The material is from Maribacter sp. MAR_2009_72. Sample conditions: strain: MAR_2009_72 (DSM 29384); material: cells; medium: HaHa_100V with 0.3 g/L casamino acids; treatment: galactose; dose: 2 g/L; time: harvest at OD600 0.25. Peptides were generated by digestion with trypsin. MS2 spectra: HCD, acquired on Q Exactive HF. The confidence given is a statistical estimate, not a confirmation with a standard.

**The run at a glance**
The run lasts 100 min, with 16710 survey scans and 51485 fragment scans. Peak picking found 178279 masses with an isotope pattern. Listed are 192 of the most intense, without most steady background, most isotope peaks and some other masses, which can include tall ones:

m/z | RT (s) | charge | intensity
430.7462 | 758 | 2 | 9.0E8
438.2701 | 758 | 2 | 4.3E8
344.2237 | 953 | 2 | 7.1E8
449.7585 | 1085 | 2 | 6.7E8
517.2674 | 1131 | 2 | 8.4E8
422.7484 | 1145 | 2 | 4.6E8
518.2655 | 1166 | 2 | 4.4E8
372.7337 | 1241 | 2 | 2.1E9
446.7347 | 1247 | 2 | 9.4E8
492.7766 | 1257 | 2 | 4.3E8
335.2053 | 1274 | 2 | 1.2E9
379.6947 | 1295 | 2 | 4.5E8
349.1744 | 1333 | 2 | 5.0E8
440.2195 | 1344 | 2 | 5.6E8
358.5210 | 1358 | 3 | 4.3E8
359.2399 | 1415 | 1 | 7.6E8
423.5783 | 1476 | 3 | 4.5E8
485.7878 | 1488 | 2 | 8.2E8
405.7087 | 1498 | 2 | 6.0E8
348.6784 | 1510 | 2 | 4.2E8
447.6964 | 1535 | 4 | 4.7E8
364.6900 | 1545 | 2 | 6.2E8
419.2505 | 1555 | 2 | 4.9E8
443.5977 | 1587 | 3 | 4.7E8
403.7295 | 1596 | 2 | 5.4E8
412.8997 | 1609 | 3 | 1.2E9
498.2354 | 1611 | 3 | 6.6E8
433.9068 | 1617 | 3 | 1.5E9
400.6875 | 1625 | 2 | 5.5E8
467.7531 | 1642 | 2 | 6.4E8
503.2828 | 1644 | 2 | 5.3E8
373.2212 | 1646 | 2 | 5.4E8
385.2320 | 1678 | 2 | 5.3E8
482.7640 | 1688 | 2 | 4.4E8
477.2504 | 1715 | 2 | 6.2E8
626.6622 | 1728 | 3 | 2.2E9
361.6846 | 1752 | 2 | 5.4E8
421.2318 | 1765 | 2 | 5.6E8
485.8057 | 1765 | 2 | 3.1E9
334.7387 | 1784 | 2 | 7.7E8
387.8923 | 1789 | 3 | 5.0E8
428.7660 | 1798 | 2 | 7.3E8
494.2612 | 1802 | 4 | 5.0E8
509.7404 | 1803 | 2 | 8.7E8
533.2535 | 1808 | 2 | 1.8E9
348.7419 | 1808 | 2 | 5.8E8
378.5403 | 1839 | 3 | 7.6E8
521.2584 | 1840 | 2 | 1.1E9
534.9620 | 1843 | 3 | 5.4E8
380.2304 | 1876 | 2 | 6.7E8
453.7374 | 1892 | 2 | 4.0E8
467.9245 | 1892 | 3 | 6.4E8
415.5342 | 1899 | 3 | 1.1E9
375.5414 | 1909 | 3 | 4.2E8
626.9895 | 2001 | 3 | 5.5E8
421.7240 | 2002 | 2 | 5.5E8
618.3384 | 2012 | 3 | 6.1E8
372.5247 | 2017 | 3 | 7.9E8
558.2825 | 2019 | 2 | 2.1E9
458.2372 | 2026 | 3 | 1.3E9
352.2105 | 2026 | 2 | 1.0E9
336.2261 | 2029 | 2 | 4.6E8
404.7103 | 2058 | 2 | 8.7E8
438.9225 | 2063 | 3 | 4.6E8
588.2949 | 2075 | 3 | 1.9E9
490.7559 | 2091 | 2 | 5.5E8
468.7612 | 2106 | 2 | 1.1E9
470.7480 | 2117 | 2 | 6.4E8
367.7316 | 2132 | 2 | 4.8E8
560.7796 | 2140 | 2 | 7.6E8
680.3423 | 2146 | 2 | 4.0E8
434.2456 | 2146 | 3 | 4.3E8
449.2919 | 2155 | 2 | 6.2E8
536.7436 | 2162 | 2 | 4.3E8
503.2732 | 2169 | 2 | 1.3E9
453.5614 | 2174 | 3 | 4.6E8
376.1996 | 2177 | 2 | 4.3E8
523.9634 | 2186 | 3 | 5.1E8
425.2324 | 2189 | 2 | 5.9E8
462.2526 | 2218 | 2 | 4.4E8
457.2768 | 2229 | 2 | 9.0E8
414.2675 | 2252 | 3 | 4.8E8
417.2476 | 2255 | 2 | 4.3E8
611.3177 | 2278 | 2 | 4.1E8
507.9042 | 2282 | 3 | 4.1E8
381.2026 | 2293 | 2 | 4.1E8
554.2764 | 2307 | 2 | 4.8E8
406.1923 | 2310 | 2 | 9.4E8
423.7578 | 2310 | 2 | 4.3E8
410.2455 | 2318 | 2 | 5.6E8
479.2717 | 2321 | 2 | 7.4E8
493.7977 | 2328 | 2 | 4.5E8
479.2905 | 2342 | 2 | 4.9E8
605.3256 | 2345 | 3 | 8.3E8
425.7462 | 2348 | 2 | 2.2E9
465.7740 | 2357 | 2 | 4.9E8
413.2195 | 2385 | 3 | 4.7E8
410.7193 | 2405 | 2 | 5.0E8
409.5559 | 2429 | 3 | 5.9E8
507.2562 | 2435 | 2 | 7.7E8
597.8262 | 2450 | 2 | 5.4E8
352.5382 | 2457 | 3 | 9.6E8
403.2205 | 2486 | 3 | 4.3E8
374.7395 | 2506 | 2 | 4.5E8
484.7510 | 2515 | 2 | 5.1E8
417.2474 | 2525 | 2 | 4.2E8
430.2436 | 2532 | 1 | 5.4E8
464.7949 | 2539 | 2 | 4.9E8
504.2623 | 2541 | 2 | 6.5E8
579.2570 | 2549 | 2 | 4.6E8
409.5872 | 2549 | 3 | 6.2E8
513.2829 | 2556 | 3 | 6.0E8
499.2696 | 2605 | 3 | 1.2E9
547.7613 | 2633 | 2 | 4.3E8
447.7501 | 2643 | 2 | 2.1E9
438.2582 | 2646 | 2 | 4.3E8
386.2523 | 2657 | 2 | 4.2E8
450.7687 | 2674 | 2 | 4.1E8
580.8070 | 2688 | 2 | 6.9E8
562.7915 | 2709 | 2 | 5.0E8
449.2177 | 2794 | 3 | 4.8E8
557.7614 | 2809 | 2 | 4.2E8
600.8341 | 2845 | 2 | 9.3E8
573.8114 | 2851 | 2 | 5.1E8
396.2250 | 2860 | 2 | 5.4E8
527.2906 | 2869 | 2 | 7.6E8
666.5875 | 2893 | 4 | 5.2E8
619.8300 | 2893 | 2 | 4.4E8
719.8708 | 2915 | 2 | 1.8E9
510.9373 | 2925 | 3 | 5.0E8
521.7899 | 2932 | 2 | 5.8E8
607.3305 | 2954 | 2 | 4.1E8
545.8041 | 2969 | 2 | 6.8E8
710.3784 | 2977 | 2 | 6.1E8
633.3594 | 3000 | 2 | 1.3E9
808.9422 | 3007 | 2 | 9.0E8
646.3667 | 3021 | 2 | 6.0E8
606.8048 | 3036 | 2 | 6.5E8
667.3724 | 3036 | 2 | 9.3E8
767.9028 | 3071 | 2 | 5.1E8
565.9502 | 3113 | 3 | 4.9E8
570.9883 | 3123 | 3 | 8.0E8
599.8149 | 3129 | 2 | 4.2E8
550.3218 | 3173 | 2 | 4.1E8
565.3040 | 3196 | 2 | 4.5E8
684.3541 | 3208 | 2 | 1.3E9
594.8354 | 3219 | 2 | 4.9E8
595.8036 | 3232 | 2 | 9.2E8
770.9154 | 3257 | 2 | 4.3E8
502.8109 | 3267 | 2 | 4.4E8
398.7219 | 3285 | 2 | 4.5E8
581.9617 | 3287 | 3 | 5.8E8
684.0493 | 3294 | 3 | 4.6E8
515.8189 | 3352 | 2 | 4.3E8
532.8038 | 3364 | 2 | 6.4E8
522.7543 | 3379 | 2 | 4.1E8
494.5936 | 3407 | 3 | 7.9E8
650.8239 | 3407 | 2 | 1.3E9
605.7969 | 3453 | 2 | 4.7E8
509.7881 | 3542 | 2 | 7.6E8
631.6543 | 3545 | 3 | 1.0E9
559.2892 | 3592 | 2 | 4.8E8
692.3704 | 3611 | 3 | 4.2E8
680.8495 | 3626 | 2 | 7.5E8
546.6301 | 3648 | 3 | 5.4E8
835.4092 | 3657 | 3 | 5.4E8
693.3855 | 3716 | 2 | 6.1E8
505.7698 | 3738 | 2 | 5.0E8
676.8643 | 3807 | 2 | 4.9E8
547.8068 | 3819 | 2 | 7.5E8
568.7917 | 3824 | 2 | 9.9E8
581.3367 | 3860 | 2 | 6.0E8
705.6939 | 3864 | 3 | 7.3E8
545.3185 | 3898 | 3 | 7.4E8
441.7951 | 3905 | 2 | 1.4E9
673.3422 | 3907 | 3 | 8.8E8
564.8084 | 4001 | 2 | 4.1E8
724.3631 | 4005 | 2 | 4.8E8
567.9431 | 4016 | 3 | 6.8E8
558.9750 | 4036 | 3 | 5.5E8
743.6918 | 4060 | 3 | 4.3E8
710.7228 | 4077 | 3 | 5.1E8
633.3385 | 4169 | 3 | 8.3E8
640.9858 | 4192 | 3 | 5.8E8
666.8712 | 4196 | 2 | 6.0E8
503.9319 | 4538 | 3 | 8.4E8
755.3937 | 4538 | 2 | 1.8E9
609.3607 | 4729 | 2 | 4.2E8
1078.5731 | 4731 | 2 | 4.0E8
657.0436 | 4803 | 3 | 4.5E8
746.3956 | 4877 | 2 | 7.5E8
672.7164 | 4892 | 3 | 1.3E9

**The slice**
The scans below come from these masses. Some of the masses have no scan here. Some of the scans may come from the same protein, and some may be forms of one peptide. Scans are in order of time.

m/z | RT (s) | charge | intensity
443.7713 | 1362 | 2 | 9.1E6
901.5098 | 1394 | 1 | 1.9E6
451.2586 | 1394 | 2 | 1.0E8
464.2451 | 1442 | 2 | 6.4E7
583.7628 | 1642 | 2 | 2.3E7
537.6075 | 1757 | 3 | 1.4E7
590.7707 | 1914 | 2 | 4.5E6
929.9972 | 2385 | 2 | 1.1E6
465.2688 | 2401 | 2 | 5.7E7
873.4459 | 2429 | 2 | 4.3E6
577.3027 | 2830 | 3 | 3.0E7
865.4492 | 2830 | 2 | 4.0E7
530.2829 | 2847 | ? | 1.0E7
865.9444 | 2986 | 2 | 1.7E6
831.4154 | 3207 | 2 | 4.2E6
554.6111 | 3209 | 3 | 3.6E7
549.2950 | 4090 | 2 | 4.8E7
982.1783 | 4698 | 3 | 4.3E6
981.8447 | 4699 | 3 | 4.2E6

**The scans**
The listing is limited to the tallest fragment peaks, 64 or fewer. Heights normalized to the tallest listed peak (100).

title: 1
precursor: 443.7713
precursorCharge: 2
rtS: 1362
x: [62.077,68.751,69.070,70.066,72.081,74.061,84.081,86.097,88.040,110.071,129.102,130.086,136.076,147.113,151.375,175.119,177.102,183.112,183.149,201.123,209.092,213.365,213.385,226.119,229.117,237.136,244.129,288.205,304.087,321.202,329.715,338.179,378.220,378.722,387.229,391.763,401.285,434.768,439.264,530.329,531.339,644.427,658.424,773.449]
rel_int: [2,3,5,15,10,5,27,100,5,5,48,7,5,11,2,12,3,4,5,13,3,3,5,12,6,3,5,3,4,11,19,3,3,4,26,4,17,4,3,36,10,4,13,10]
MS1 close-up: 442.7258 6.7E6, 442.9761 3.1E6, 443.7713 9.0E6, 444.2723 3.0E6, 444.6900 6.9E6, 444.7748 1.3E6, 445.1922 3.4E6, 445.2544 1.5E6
First choice: IDKELIR (prob. 99%)
From: ATP-dependent 6-phosphofructokinase (pfkA, A0ABY0UIN3, Maribacter dokdonensis)
Fragment ions:
imm. L/I 86.10
y4 530.33
imm. K-NH3 84.08
y6++ 387.23
y5++ 329.72
y3 401.29
a2 201.12
y5 658.42
y1 175.12
y5-NH3++ 321.20
y6 773.45
b2 229.12
internal-DK 244.13
imm. D 88.04
precursor-H2O++ 434.77
y2 288.21
y6-H2O++ 378.22

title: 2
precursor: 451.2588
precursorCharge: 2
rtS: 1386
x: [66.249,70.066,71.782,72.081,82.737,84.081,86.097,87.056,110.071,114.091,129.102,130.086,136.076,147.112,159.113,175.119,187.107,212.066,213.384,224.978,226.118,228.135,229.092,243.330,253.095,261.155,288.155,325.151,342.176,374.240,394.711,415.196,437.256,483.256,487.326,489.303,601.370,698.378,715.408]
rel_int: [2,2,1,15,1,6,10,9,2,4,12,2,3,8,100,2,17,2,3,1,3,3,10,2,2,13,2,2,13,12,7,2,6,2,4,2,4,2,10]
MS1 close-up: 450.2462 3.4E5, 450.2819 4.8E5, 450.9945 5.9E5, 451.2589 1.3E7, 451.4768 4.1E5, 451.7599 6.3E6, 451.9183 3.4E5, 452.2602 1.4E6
First choice: SVNNIINK (prob. 99%)
From: ATP-dependent 6-phosphofructokinase (pfkA, A0ABY0UIN3, Maribacter dokdonensis)
Fragment ions:
a2 159.11
b2 187.11
imm. V 72.08
internal-NNI 342.18
y2 261.16
y3 374.24
y1-H2O 129.10
y6 715.41
imm. L/I 86.10
internal-NN 229.09
imm. N 87.06
y1 147.11
imm. K-NH3 84.08
y4 487.33
y5 601.37
internal-NI 228.14
b4 415.20
y1-NH3 130.09
y6-NH3 698.38

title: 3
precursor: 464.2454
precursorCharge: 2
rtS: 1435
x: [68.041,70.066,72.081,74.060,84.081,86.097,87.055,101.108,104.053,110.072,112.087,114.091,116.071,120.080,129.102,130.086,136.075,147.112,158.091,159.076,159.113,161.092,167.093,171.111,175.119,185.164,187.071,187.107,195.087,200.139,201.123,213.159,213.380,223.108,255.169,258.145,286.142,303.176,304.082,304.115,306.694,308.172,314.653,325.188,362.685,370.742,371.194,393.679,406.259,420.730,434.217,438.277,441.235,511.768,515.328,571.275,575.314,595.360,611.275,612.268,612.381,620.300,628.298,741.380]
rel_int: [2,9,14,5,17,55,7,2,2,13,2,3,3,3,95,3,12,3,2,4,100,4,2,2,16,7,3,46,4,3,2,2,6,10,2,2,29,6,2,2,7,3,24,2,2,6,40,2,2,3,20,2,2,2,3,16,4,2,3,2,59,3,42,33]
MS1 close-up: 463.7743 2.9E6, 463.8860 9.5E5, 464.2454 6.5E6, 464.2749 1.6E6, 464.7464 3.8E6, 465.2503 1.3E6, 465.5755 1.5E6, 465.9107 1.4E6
First choice: SVLGHMQR (prob. 99%)
From: ATP-dependent 6-phosphofructokinase (pfkA, A0ABY0UIN3, Maribacter dokdonensis)
Fragment ions:
a2 159.11
imm. L/I 86.10
b2 187.11
y5 628.30
y6++ 371.19
y6 741.38
y4++ 286.14
y5++ 314.65
y3 434.22
y1 175.12
y4 571.28
imm. V 72.08
imm. H 110.07
internal-VL-CO 185.16
y2 303.18
internal-GH 195.09
y7++ 420.73
internal-LGH 308.17
y5-NH3 611.28
internal-VL 213.16
internal-GH-CO 167.09
y1-NH3 158.09
internal-LG 171.11
imm. R-NH3 112.09
imm. M 104.05

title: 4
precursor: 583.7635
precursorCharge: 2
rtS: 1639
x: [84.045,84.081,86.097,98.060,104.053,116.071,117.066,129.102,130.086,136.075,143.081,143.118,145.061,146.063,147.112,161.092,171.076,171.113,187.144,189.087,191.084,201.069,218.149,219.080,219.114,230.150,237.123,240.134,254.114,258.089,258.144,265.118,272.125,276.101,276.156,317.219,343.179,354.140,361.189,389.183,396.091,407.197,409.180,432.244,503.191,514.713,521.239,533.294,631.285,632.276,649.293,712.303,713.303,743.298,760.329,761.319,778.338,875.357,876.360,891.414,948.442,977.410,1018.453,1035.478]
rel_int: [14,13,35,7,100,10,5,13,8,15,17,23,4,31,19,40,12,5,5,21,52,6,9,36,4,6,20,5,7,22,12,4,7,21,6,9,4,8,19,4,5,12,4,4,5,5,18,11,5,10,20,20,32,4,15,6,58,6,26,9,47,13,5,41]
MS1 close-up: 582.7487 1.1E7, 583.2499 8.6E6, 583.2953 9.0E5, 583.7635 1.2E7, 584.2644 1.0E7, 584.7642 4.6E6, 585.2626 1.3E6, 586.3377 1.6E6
First choice: MSGIEQNMEK (prob. 99%)
Fragment ions:
imm. M 104.05
y6 778.34
a2 191.08
y8 948.44
y9 1035.48
b2 219.08
imm. L/I 86.10
internal-GI-CO 143.12
b3-H2O 258.09
b3 276.10
y5 649.29
a4 361.19
y1 147.11
y4 521.24
b7 760.33
imm. E-H2O 84.05
imm. K-NH3 84.08
y1-H2O 129.10
y2-H2O 258.14
y3 407.20
y5-NH3 632.28
y7 891.41
y1-NH3 130.09
y2 276.16
b2-H2O 201.07
y6-NH3 761.32
internal-EQNM 503.19
y9-NH3 1018.45
internal-SG-CO 117.07
internal-GI 171.11
y5-H2O 631.29
b4 389.18
internal-SG 145.06
b7-NH3 743.30

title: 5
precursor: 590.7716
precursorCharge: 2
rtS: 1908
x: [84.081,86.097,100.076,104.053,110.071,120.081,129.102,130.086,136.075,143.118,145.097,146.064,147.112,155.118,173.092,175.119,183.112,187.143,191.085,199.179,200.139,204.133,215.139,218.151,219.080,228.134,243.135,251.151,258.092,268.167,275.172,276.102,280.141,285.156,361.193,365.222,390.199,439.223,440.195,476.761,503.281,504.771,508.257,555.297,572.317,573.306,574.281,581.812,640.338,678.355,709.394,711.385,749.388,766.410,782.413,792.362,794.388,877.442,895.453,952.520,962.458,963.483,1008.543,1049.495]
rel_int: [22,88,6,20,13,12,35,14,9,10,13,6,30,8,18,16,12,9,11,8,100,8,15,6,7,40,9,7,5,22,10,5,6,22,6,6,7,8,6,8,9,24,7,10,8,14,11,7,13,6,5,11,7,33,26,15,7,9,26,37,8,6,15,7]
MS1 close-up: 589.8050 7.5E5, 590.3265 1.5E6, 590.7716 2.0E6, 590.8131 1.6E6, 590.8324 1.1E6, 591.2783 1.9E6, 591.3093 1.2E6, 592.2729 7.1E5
First choice: MSGIEQNME[Methyl]K (prob. 35%); or MSGIE[Methyl]QNMEK (prob. 35%); or something else (prob. 30%)
Fragment ions for the first candidate:
imm. L/I 86.10
y1-H2O 129.10
y1 147.11
imm. K-NH3 84.08
imm. M 104.05
y6 792.36
y1-NH3 130.09
a2 191.09
y8 962.46
y9 1049.50
b2 219.08
b3-H2O 258.09
b3 276.10

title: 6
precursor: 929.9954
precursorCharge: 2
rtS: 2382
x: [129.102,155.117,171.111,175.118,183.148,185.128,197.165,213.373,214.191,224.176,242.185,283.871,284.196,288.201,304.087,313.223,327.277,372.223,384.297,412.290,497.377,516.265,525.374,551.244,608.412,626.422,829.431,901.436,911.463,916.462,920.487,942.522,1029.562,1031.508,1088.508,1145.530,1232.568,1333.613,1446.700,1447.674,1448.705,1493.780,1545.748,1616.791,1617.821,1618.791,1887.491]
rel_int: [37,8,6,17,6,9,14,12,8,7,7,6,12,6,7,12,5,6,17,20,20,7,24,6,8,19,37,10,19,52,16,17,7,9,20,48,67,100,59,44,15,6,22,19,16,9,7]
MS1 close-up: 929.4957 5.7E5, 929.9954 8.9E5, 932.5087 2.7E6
First choice: KIAVLTSGGDSPGMNAAIR via the M+1 peak (prob. 99%)
From: ATP-dependent 6-phosphofructokinase (pfkA, A0ABY0UIN3, Maribacter dokdonensis)
Fragment ions:
y14 1333.61
y13 1232.57
y15 1446.70
y9 916.46
y12 1145.53
y8 829.43
b5 525.37
y16 1545.75
y11 1088.51
b4 412.29
a5 497.38
b6 626.42
y17 1616.79
b10 942.52
a4 384.30
y1 175.12
precursor-H2O++ 920.49
b3 313.22
internal-IAV 284.20
internal-IA 185.13
a2 214.19
b6-H2O 608.41
b2-H2O 224.18
b2 242.19
b11 1029.56
internal-AV 171.11
y2 288.20

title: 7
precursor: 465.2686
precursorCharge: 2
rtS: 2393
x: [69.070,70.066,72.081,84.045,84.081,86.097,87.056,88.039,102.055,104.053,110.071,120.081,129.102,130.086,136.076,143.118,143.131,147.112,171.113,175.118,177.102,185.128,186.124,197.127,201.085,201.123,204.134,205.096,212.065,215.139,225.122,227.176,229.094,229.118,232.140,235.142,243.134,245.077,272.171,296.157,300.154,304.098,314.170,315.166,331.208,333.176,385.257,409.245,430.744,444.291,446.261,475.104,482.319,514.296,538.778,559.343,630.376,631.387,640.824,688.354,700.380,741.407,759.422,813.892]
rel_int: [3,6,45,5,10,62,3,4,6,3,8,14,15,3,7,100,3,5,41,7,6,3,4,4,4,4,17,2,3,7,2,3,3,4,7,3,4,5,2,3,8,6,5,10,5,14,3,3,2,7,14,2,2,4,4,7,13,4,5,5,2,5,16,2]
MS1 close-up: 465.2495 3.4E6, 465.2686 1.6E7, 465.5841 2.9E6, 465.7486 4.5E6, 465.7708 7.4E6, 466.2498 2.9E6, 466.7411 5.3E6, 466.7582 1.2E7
First choice: AVEALLEGK (prob. 99%)
From: ATP-dependent 6-phosphofructokinase (pfkA, A0ABY0UIN3, Maribacter dokdonensis)
Fragment ions:
a2 143.12
imm. L/I 86.10
imm. V 72.08
b2 171.11
y2 204.13
y7 759.42
y1-H2O 129.10
y3 333.18
y4 446.26
y6 630.38
imm. K-NH3 84.08
y3-H2O 315.17
b3 300.15
internal-LE-CO 215.14
y5 559.34
imm. E 102.06
y7-H2O 741.41
imm. E-H2O 84.05
internal-EAL 314.17
y1 147.11
internal-LE 243.13
internal-EA 201.09
internal-VE 229.12
internal-VE-CO 201.12
y2-H2O 186.12
y1-NH3 130.09
internal-LL 227.18
internal-AL 185.13
internal-EAL-H2O 296.16
internal-LE-H2O 225.12

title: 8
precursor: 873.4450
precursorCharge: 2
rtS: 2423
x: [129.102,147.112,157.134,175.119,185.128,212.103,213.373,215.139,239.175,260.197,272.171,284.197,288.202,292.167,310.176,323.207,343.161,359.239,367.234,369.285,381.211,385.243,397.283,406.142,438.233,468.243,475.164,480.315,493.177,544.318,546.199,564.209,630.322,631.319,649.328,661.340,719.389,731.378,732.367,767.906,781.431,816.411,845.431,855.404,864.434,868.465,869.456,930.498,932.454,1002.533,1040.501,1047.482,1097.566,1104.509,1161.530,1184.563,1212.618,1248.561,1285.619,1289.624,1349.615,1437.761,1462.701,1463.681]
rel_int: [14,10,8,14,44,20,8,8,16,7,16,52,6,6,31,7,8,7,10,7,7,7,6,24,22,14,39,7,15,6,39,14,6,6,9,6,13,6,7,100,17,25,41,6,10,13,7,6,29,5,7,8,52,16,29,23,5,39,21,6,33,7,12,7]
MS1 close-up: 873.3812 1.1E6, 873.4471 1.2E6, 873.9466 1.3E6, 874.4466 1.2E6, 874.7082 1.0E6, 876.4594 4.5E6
First choice: IAVLTSGGDSPGM[Oxidation]NAAIR (prob. 98%)
From: ATP-dependent 6-phosphofructokinase (pfkA, A0ABY0UIN3, Maribacter dokdonensis)
Fragment ions:
b3 284.20
b2 185.13
y8 845.43
y13 1248.56
y14 1349.62
y12 1161.53
y9 932.45
b13-H2O 1184.56
y14-CH4SO 1285.62
y8-CH4SO 781.43
y11 1104.51
y1 175.12
y9-CH4SO 868.47
y15 1462.70
precursor-H2O++ 864.43
a2 157.13
y10 1047.48
internal-AVLT 385.24
a4 369.29
y3 359.24
b5-H2O 480.32
b4 397.28
y5 544.32
y2 288.20

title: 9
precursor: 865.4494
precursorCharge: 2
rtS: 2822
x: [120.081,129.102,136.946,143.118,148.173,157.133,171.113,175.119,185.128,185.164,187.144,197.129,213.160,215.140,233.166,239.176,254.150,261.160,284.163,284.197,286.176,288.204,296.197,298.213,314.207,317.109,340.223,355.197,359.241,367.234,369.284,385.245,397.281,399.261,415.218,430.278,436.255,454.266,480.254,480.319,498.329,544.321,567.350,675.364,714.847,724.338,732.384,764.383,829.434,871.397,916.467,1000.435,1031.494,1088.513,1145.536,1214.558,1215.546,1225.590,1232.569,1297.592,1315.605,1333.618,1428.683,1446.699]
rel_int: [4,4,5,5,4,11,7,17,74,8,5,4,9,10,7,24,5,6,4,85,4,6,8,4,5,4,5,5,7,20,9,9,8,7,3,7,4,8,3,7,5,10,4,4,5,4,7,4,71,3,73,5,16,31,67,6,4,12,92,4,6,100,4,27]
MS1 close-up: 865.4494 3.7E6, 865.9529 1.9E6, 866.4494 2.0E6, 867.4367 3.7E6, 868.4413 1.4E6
Relative to scan 8, this peptide measures about 15.99 Da lighter. Recurring here: that scan's b2, b3, b4, y1, y2, y3 and y5. Moved by the same mass: that scan's y8 to 829.43, y9 to 916.47, y10 to 1031.49, y11 to 1088.51, y12 to 1145.54.
First choice: IAVLTSGGDSPGMNAAIR (prob. 99%)
From: ATP-dependent 6-phosphofructokinase (pfkA, A0ABY0UIN3, Maribacter dokdonensis)
Fragment ions:
y14 1333.62
y13 1232.57
b3 284.20
b2 185.13
y9 916.47
y8 829.43
y12 1145.54
y11 1088.51
y15 1446.70
y1 175.12
y10 1031.49
a2 157.13
internal-LT 215.14
y5 544.32
internal-VL 213.16
a4 369.28
internal-AVLT 385.25
b4 397.28
internal-VL-CO 185.16
internal-VLT-H2O 296.20
y4 430.28
internal-AV 171.11
y3 359.24
y7 732.38
b5-H2O 480.32
y13-H2O 1214.56
y2 288.20
y14-H2O 1315.61
internal-AV-CO 143.12
internal-VLT 314.21
y15-H2O++ 714.85
b5 498.33
internal-LT-CO 187.14
internal-SGGD 317.11
y13-NH3 1215.55
y15-H2O 1428.68
y16-H2O++ 764.38
b6-H2O 567.35
internal-LT-H2O 197.13
y6 675.36

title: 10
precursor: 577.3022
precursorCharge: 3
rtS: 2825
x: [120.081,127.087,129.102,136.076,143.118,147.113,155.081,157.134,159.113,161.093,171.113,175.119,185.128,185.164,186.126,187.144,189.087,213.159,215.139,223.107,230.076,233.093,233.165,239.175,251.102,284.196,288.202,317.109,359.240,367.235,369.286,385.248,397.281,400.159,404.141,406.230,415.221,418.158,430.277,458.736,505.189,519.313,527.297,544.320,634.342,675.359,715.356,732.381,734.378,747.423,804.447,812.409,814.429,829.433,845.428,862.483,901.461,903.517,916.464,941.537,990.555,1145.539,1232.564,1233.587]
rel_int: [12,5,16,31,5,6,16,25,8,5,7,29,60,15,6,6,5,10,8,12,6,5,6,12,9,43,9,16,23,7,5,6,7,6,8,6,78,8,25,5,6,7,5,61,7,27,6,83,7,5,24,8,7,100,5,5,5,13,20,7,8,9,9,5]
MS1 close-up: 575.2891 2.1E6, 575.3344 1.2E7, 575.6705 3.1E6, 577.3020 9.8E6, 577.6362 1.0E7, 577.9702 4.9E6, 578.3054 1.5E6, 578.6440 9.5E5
The same neutral mass as scan 9, in a different charge state and at about the same time. Shared peaks include scan 9's y4, y5, y6, y7, y8, y9, y12 and y13.
First choice: IAVLTSGGDSPGMNAAIR (prob. 99%)
From: ATP-dependent 6-phosphofructokinase (pfkA, A0ABY0UIN3, Maribacter dokdonensis)
Fragment ions:
y8 829.43
y7 732.38
y8++ 415.22
y5 544.32
b2 185.13
b3 284.20
y1 175.12
y6 675.36
a2 157.13
y4 430.28
y3 359.24
y9 916.46
internal-PG 155.08
internal-SGGD 317.11
internal-VL-CO 185.16
internal-VL 213.16
y12 1145.54
y2 288.20
y13 1232.56
y8-NH3 812.41
internal-LT 215.14
b9 814.43
b4 397.28
internal-AV 171.11
internal-LT-CO 187.14
y7-NH3 715.36
internal-GGD 230.08
y9++ 458.74
y5-NH3 527.30
a4 369.29
internal-AV-CO 143.12
b10 901.46
internal-TS-CO 161.09
internal-PG-CO 127.09
internal-TS 189.09
Apparently also in the isolation window: YSVGLDIGTTK, charge 2, m/z 577.31; its peaks: y1 147.11, b2 251.10, y4 406.23, y5 519.31, y6 634.34, y7 747.42, y8 804.45, y9 903.52

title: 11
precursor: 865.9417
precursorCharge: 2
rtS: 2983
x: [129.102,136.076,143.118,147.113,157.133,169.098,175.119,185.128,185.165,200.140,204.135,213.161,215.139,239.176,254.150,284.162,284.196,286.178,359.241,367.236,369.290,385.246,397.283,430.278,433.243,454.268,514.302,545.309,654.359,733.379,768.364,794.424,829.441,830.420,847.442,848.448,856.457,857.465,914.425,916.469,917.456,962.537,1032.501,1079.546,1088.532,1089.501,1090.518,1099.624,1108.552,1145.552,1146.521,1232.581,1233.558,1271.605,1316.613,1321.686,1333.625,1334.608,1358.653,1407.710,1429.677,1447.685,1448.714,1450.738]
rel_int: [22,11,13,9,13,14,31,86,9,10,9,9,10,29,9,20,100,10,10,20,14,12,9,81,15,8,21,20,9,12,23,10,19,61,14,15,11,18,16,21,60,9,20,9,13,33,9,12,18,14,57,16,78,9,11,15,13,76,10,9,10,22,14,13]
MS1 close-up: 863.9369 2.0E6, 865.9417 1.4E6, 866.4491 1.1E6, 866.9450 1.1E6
Compared with scan 10, the neutral mass is about 0.98 Da heavier. The peaks in common include scan 10's b2, b3, b4, y1, y3 and y4. Moved by the same mass: that scan's y5 to 545.31, y7 to 733.38, y8 to 830.42, y9 to 917.46, y12 to 1146.52.
First choice: IAVLTSGGDSPGMN[Deamidated]AAIR (prob. 99%)
From: ATP-dependent 6-phosphofructokinase (pfkA, A0ABY0UIN3, Maribacter dokdonensis)
Fragment ions:
b3 284.20
b2 185.13
y4 430.28
y13 1233.56
y14 1334.61
y8 830.42
y9 917.46
y12 1146.52
y11 1089.50
y1 175.12
y15 1447.69
y5 545.31
a4 369.29
a2 157.13
y7 733.38
internal-AVLT 385.25
y14-H2O 1316.61
y3 359.24
y15-H2O 1429.68
internal-LT 215.14
internal-VL-CO 185.17
internal-VL 213.16
b4 397.28

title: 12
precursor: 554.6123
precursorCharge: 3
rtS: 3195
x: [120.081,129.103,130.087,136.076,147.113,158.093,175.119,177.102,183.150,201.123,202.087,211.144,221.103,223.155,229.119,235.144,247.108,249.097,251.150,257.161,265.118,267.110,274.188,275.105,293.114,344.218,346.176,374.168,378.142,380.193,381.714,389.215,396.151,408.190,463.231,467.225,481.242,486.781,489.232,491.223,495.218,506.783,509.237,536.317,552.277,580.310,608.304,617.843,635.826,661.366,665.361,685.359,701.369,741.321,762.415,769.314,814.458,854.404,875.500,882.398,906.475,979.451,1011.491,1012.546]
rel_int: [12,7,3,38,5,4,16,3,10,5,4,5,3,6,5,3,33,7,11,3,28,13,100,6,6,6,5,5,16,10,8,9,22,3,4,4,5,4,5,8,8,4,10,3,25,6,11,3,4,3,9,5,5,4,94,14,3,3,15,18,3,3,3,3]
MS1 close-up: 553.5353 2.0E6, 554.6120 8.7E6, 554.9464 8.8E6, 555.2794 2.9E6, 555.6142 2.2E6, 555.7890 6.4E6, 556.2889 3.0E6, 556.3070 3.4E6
First choice: EYVEEHLPIYDVR (prob. 99%)
From: ATP-dependent 6-phosphofructokinase (pfkA, A0ABY0UIN3, Maribacter dokdonensis)
Fragment ions:
y2 274.19
y6 762.42
imm. Y 136.08
a2 265.12
y4 552.28
internal-EEH 396.15
b7-H2O 882.40
y1 175.12
internal-EEH-H2O 378.14
y7 875.50
b6-H2O 769.31
internal-EH 267.11
internal-HL 251.15
internal-EHL 380.19
internal-EEHL 509.24
internal-LP-CO 183.15
y5 665.36
y3 389.22
internal-VEEH 495.22
y6++ 381.71
internal-EH-H2O 249.10
b2-H2O 275.11
internal-HL-CO 223.16
b2 293.11
internal-VE 229.12
internal-PIYD 489.23
y11++ 685.36
internal-LP 211.14
internal-VE-CO 201.12
b3-H2O 374.17
y10++ 635.83
y8++ 506.78
y1-NH3 158.09
y2-NH3 257.16
b8-H2O 979.45

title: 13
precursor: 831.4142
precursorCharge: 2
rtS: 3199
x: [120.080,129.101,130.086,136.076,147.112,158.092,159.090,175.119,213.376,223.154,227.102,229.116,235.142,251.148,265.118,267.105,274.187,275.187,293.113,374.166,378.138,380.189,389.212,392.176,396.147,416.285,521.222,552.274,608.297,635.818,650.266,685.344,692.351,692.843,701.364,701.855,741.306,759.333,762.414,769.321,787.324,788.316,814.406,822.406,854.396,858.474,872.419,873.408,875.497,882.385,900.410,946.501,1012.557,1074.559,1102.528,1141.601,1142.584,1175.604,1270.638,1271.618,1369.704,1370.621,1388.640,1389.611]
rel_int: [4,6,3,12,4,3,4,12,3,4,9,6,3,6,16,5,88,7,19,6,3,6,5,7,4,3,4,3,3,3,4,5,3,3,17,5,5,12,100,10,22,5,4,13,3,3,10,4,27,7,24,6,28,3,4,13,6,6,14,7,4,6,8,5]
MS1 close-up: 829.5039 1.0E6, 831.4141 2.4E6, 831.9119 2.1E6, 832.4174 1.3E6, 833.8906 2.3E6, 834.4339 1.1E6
The same neutral mass as scan 12, in a different charge state and at about the same time. The peaks in common include that scan's b2, y1, y2, y3, y4, y6, y7 and y10++.
First choice: EYVEEHLPIYDVR (prob. 99%)
From: ATP-dependent 6-phosphofructokinase (pfkA, A0ABY0UIN3, Maribacter dokdonensis)
Fragment ions:
y6 762.41
y2 274.19
y8 1012.56
y7 875.50
b7 900.41
b6 787.32
b2 293.11
a2 265.12
y10 1270.64
y9 1141.60
precursor-H2O++ 822.41
y1 175.12
imm. Y 136.08
a6 759.33
a7 872.42
b6-H2O 769.32
b11 1388.64
b3 392.18
internal-HL 251.15
internal-VE 229.12
b3-H2O 374.17
b11-H2O 1370.62
y3 389.21
b4 521.22
y11 1369.70
b5 650.27
internal-HL-CO 223.15
y4 552.27
y7-NH3 858.47
y10++ 635.82
y1-NH3 158.09

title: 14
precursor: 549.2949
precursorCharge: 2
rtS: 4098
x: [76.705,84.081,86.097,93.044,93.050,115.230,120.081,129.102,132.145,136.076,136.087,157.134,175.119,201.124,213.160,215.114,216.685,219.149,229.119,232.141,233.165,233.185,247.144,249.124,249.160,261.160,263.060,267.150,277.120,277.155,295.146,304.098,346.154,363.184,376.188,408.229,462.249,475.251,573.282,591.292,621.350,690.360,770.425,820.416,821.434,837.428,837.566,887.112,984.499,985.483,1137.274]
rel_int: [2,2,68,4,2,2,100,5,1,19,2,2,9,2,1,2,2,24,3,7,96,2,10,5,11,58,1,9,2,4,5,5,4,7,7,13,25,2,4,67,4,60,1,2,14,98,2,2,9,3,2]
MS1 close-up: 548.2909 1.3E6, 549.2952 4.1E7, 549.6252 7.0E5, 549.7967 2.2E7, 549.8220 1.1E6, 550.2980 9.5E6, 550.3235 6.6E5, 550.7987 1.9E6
First choice: LFFVEVMGR (prob. 99%)
From: ATP-dependent 6-phosphofructokinase (pfkA, A0ABY0UIN3, Maribacter dokdonensis)
Fragment ions:
imm. F 120.08
y7 837.43
a2 233.17
imm. L/I 86.10
y5 591.29
y6 690.36
b2 261.16
y4 462.25
internal-FV-CO 219.15
b3 408.23
internal-FV 247.14
y1 175.12
internal-FF-CO 267.15
y8 984.50
internal-FVE 376.19
y3 363.18
y2 232.14
internal-FF 295.15
y3-NH3 346.15
y5-H2O 573.28
internal-VE 229.12
y2-NH3 215.11
internal-VE-CO 201.12

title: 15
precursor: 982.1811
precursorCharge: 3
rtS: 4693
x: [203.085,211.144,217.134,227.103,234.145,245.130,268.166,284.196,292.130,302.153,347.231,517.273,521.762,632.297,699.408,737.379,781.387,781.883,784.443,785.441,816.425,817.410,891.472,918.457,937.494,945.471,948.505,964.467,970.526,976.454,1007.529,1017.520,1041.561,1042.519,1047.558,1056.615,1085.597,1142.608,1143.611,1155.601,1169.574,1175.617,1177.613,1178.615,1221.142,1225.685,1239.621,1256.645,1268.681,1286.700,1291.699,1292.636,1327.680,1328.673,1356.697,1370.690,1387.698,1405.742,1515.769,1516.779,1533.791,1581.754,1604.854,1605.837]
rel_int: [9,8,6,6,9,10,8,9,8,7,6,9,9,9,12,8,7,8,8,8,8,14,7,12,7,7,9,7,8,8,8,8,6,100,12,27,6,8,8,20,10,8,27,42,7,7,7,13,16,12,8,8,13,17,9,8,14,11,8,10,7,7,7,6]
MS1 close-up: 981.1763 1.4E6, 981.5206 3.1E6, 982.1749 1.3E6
First choice: DVGHIALNAGVGAGAEEILIPEENLGLDR via the M+2 peak (prob. 90%)
From: ATP-dependent 6-phosphofructokinase (pfkA, A0ABY0UIN3, Maribacter dokdonensis)
Fragment ions:
y9 1042.52
y10 1155.60
y11 1268.68
y26-NH3++ 1327.68
b11 1047.56
y28-NH3++ 1405.74
internal-LGL 284.20
b10 948.51
y9++ 521.76
y7 816.43
b13 1175.62
y20-H2O++ 1017.52
b17++ M+1 781.88
y8 945.47
b9 891.47
b17++ 781.39

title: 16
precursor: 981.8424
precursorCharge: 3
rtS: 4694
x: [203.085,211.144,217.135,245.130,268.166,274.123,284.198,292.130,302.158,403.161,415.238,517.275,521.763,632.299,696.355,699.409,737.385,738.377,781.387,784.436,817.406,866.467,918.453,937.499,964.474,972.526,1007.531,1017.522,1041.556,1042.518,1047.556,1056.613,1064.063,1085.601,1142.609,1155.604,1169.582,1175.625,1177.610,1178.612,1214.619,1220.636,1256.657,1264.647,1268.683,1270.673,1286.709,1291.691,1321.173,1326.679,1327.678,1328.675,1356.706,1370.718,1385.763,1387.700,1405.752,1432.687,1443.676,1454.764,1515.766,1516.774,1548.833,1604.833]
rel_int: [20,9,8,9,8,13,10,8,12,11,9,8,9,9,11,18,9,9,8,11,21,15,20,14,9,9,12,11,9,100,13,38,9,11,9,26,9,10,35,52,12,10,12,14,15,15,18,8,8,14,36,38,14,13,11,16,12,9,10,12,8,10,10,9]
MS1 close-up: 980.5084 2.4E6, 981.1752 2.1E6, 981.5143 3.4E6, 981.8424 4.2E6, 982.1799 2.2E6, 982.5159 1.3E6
First choice: DVGHIALNAGVGAGAEEILIPEENLGLDR via the M+1 peak (prob. 90%)
From: ATP-dependent 6-phosphofructokinase (pfkA, A0ABY0UIN3, Maribacter dokdonensis)
Fragment ions:
y9 1042.52
y10 1155.60
y11 1268.68
b26++ 1270.67
b11 1047.56
y28-NH3++ 1405.75
b14-H2O 1214.62
y20-H2O++ 1017.52
internal-LGL 284.20
b13 1175.63
b22++ 1064.06
y9++ 521.76
b17++ 781.39

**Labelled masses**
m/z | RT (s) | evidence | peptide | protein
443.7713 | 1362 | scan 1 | IDKELIR | pfkA
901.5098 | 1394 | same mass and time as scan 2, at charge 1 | SVNNIINK | pfkA
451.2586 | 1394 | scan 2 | SVNNIINK | pfkA
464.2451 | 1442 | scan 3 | SVLGHMQR | pfkA
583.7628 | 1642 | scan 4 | MSGIEQNMEK | -
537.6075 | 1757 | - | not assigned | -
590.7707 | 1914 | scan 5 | MSGIEQNME[Methyl]K (only a guess) | -
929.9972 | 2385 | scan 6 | KIAVLTSGGDSPGMNAAIR via the M+1 peak | pfkA
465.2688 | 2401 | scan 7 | AVEALLEGK | pfkA
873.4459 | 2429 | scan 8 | IAVLTSGGDSPGM[Oxidation]NAAIR | pfkA
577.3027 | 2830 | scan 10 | IAVLTSGGDSPGMNAAIR | pfkA
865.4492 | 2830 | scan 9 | IAVLTSGGDSPGMNAAIR | pfkA
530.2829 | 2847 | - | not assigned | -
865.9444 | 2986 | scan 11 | IAVLTSGGDSPGMN[Deamidated]AAIR | pfkA
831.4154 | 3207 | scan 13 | EYVEEHLPIYDVR | pfkA
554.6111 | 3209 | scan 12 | EYVEEHLPIYDVR | pfkA
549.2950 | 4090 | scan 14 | LFFVEVMGR | pfkA
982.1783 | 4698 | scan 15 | DVGHIALNAGVGAGAEEILIPEENLGLDR via the M+2 peak | pfkA
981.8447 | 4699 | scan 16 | DVGHIALNAGVGAGAEEILIPEENLGLDR via the M+1 peak | pfkA

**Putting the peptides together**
- Scans 1, 2, 3, 6, 7, 8, 9, 10, 11, 12, 13, 14, 15 and 16: 9 peptides of ATP-dependent 6-phosphofructokinase (pfkA, A0ABY0UIN3, Maribacter dokdonensis). These scans cover residues 7-25, 60-67, 168-205, 240-252, 254-261, 280-288 and 315-321 of its 328 residues.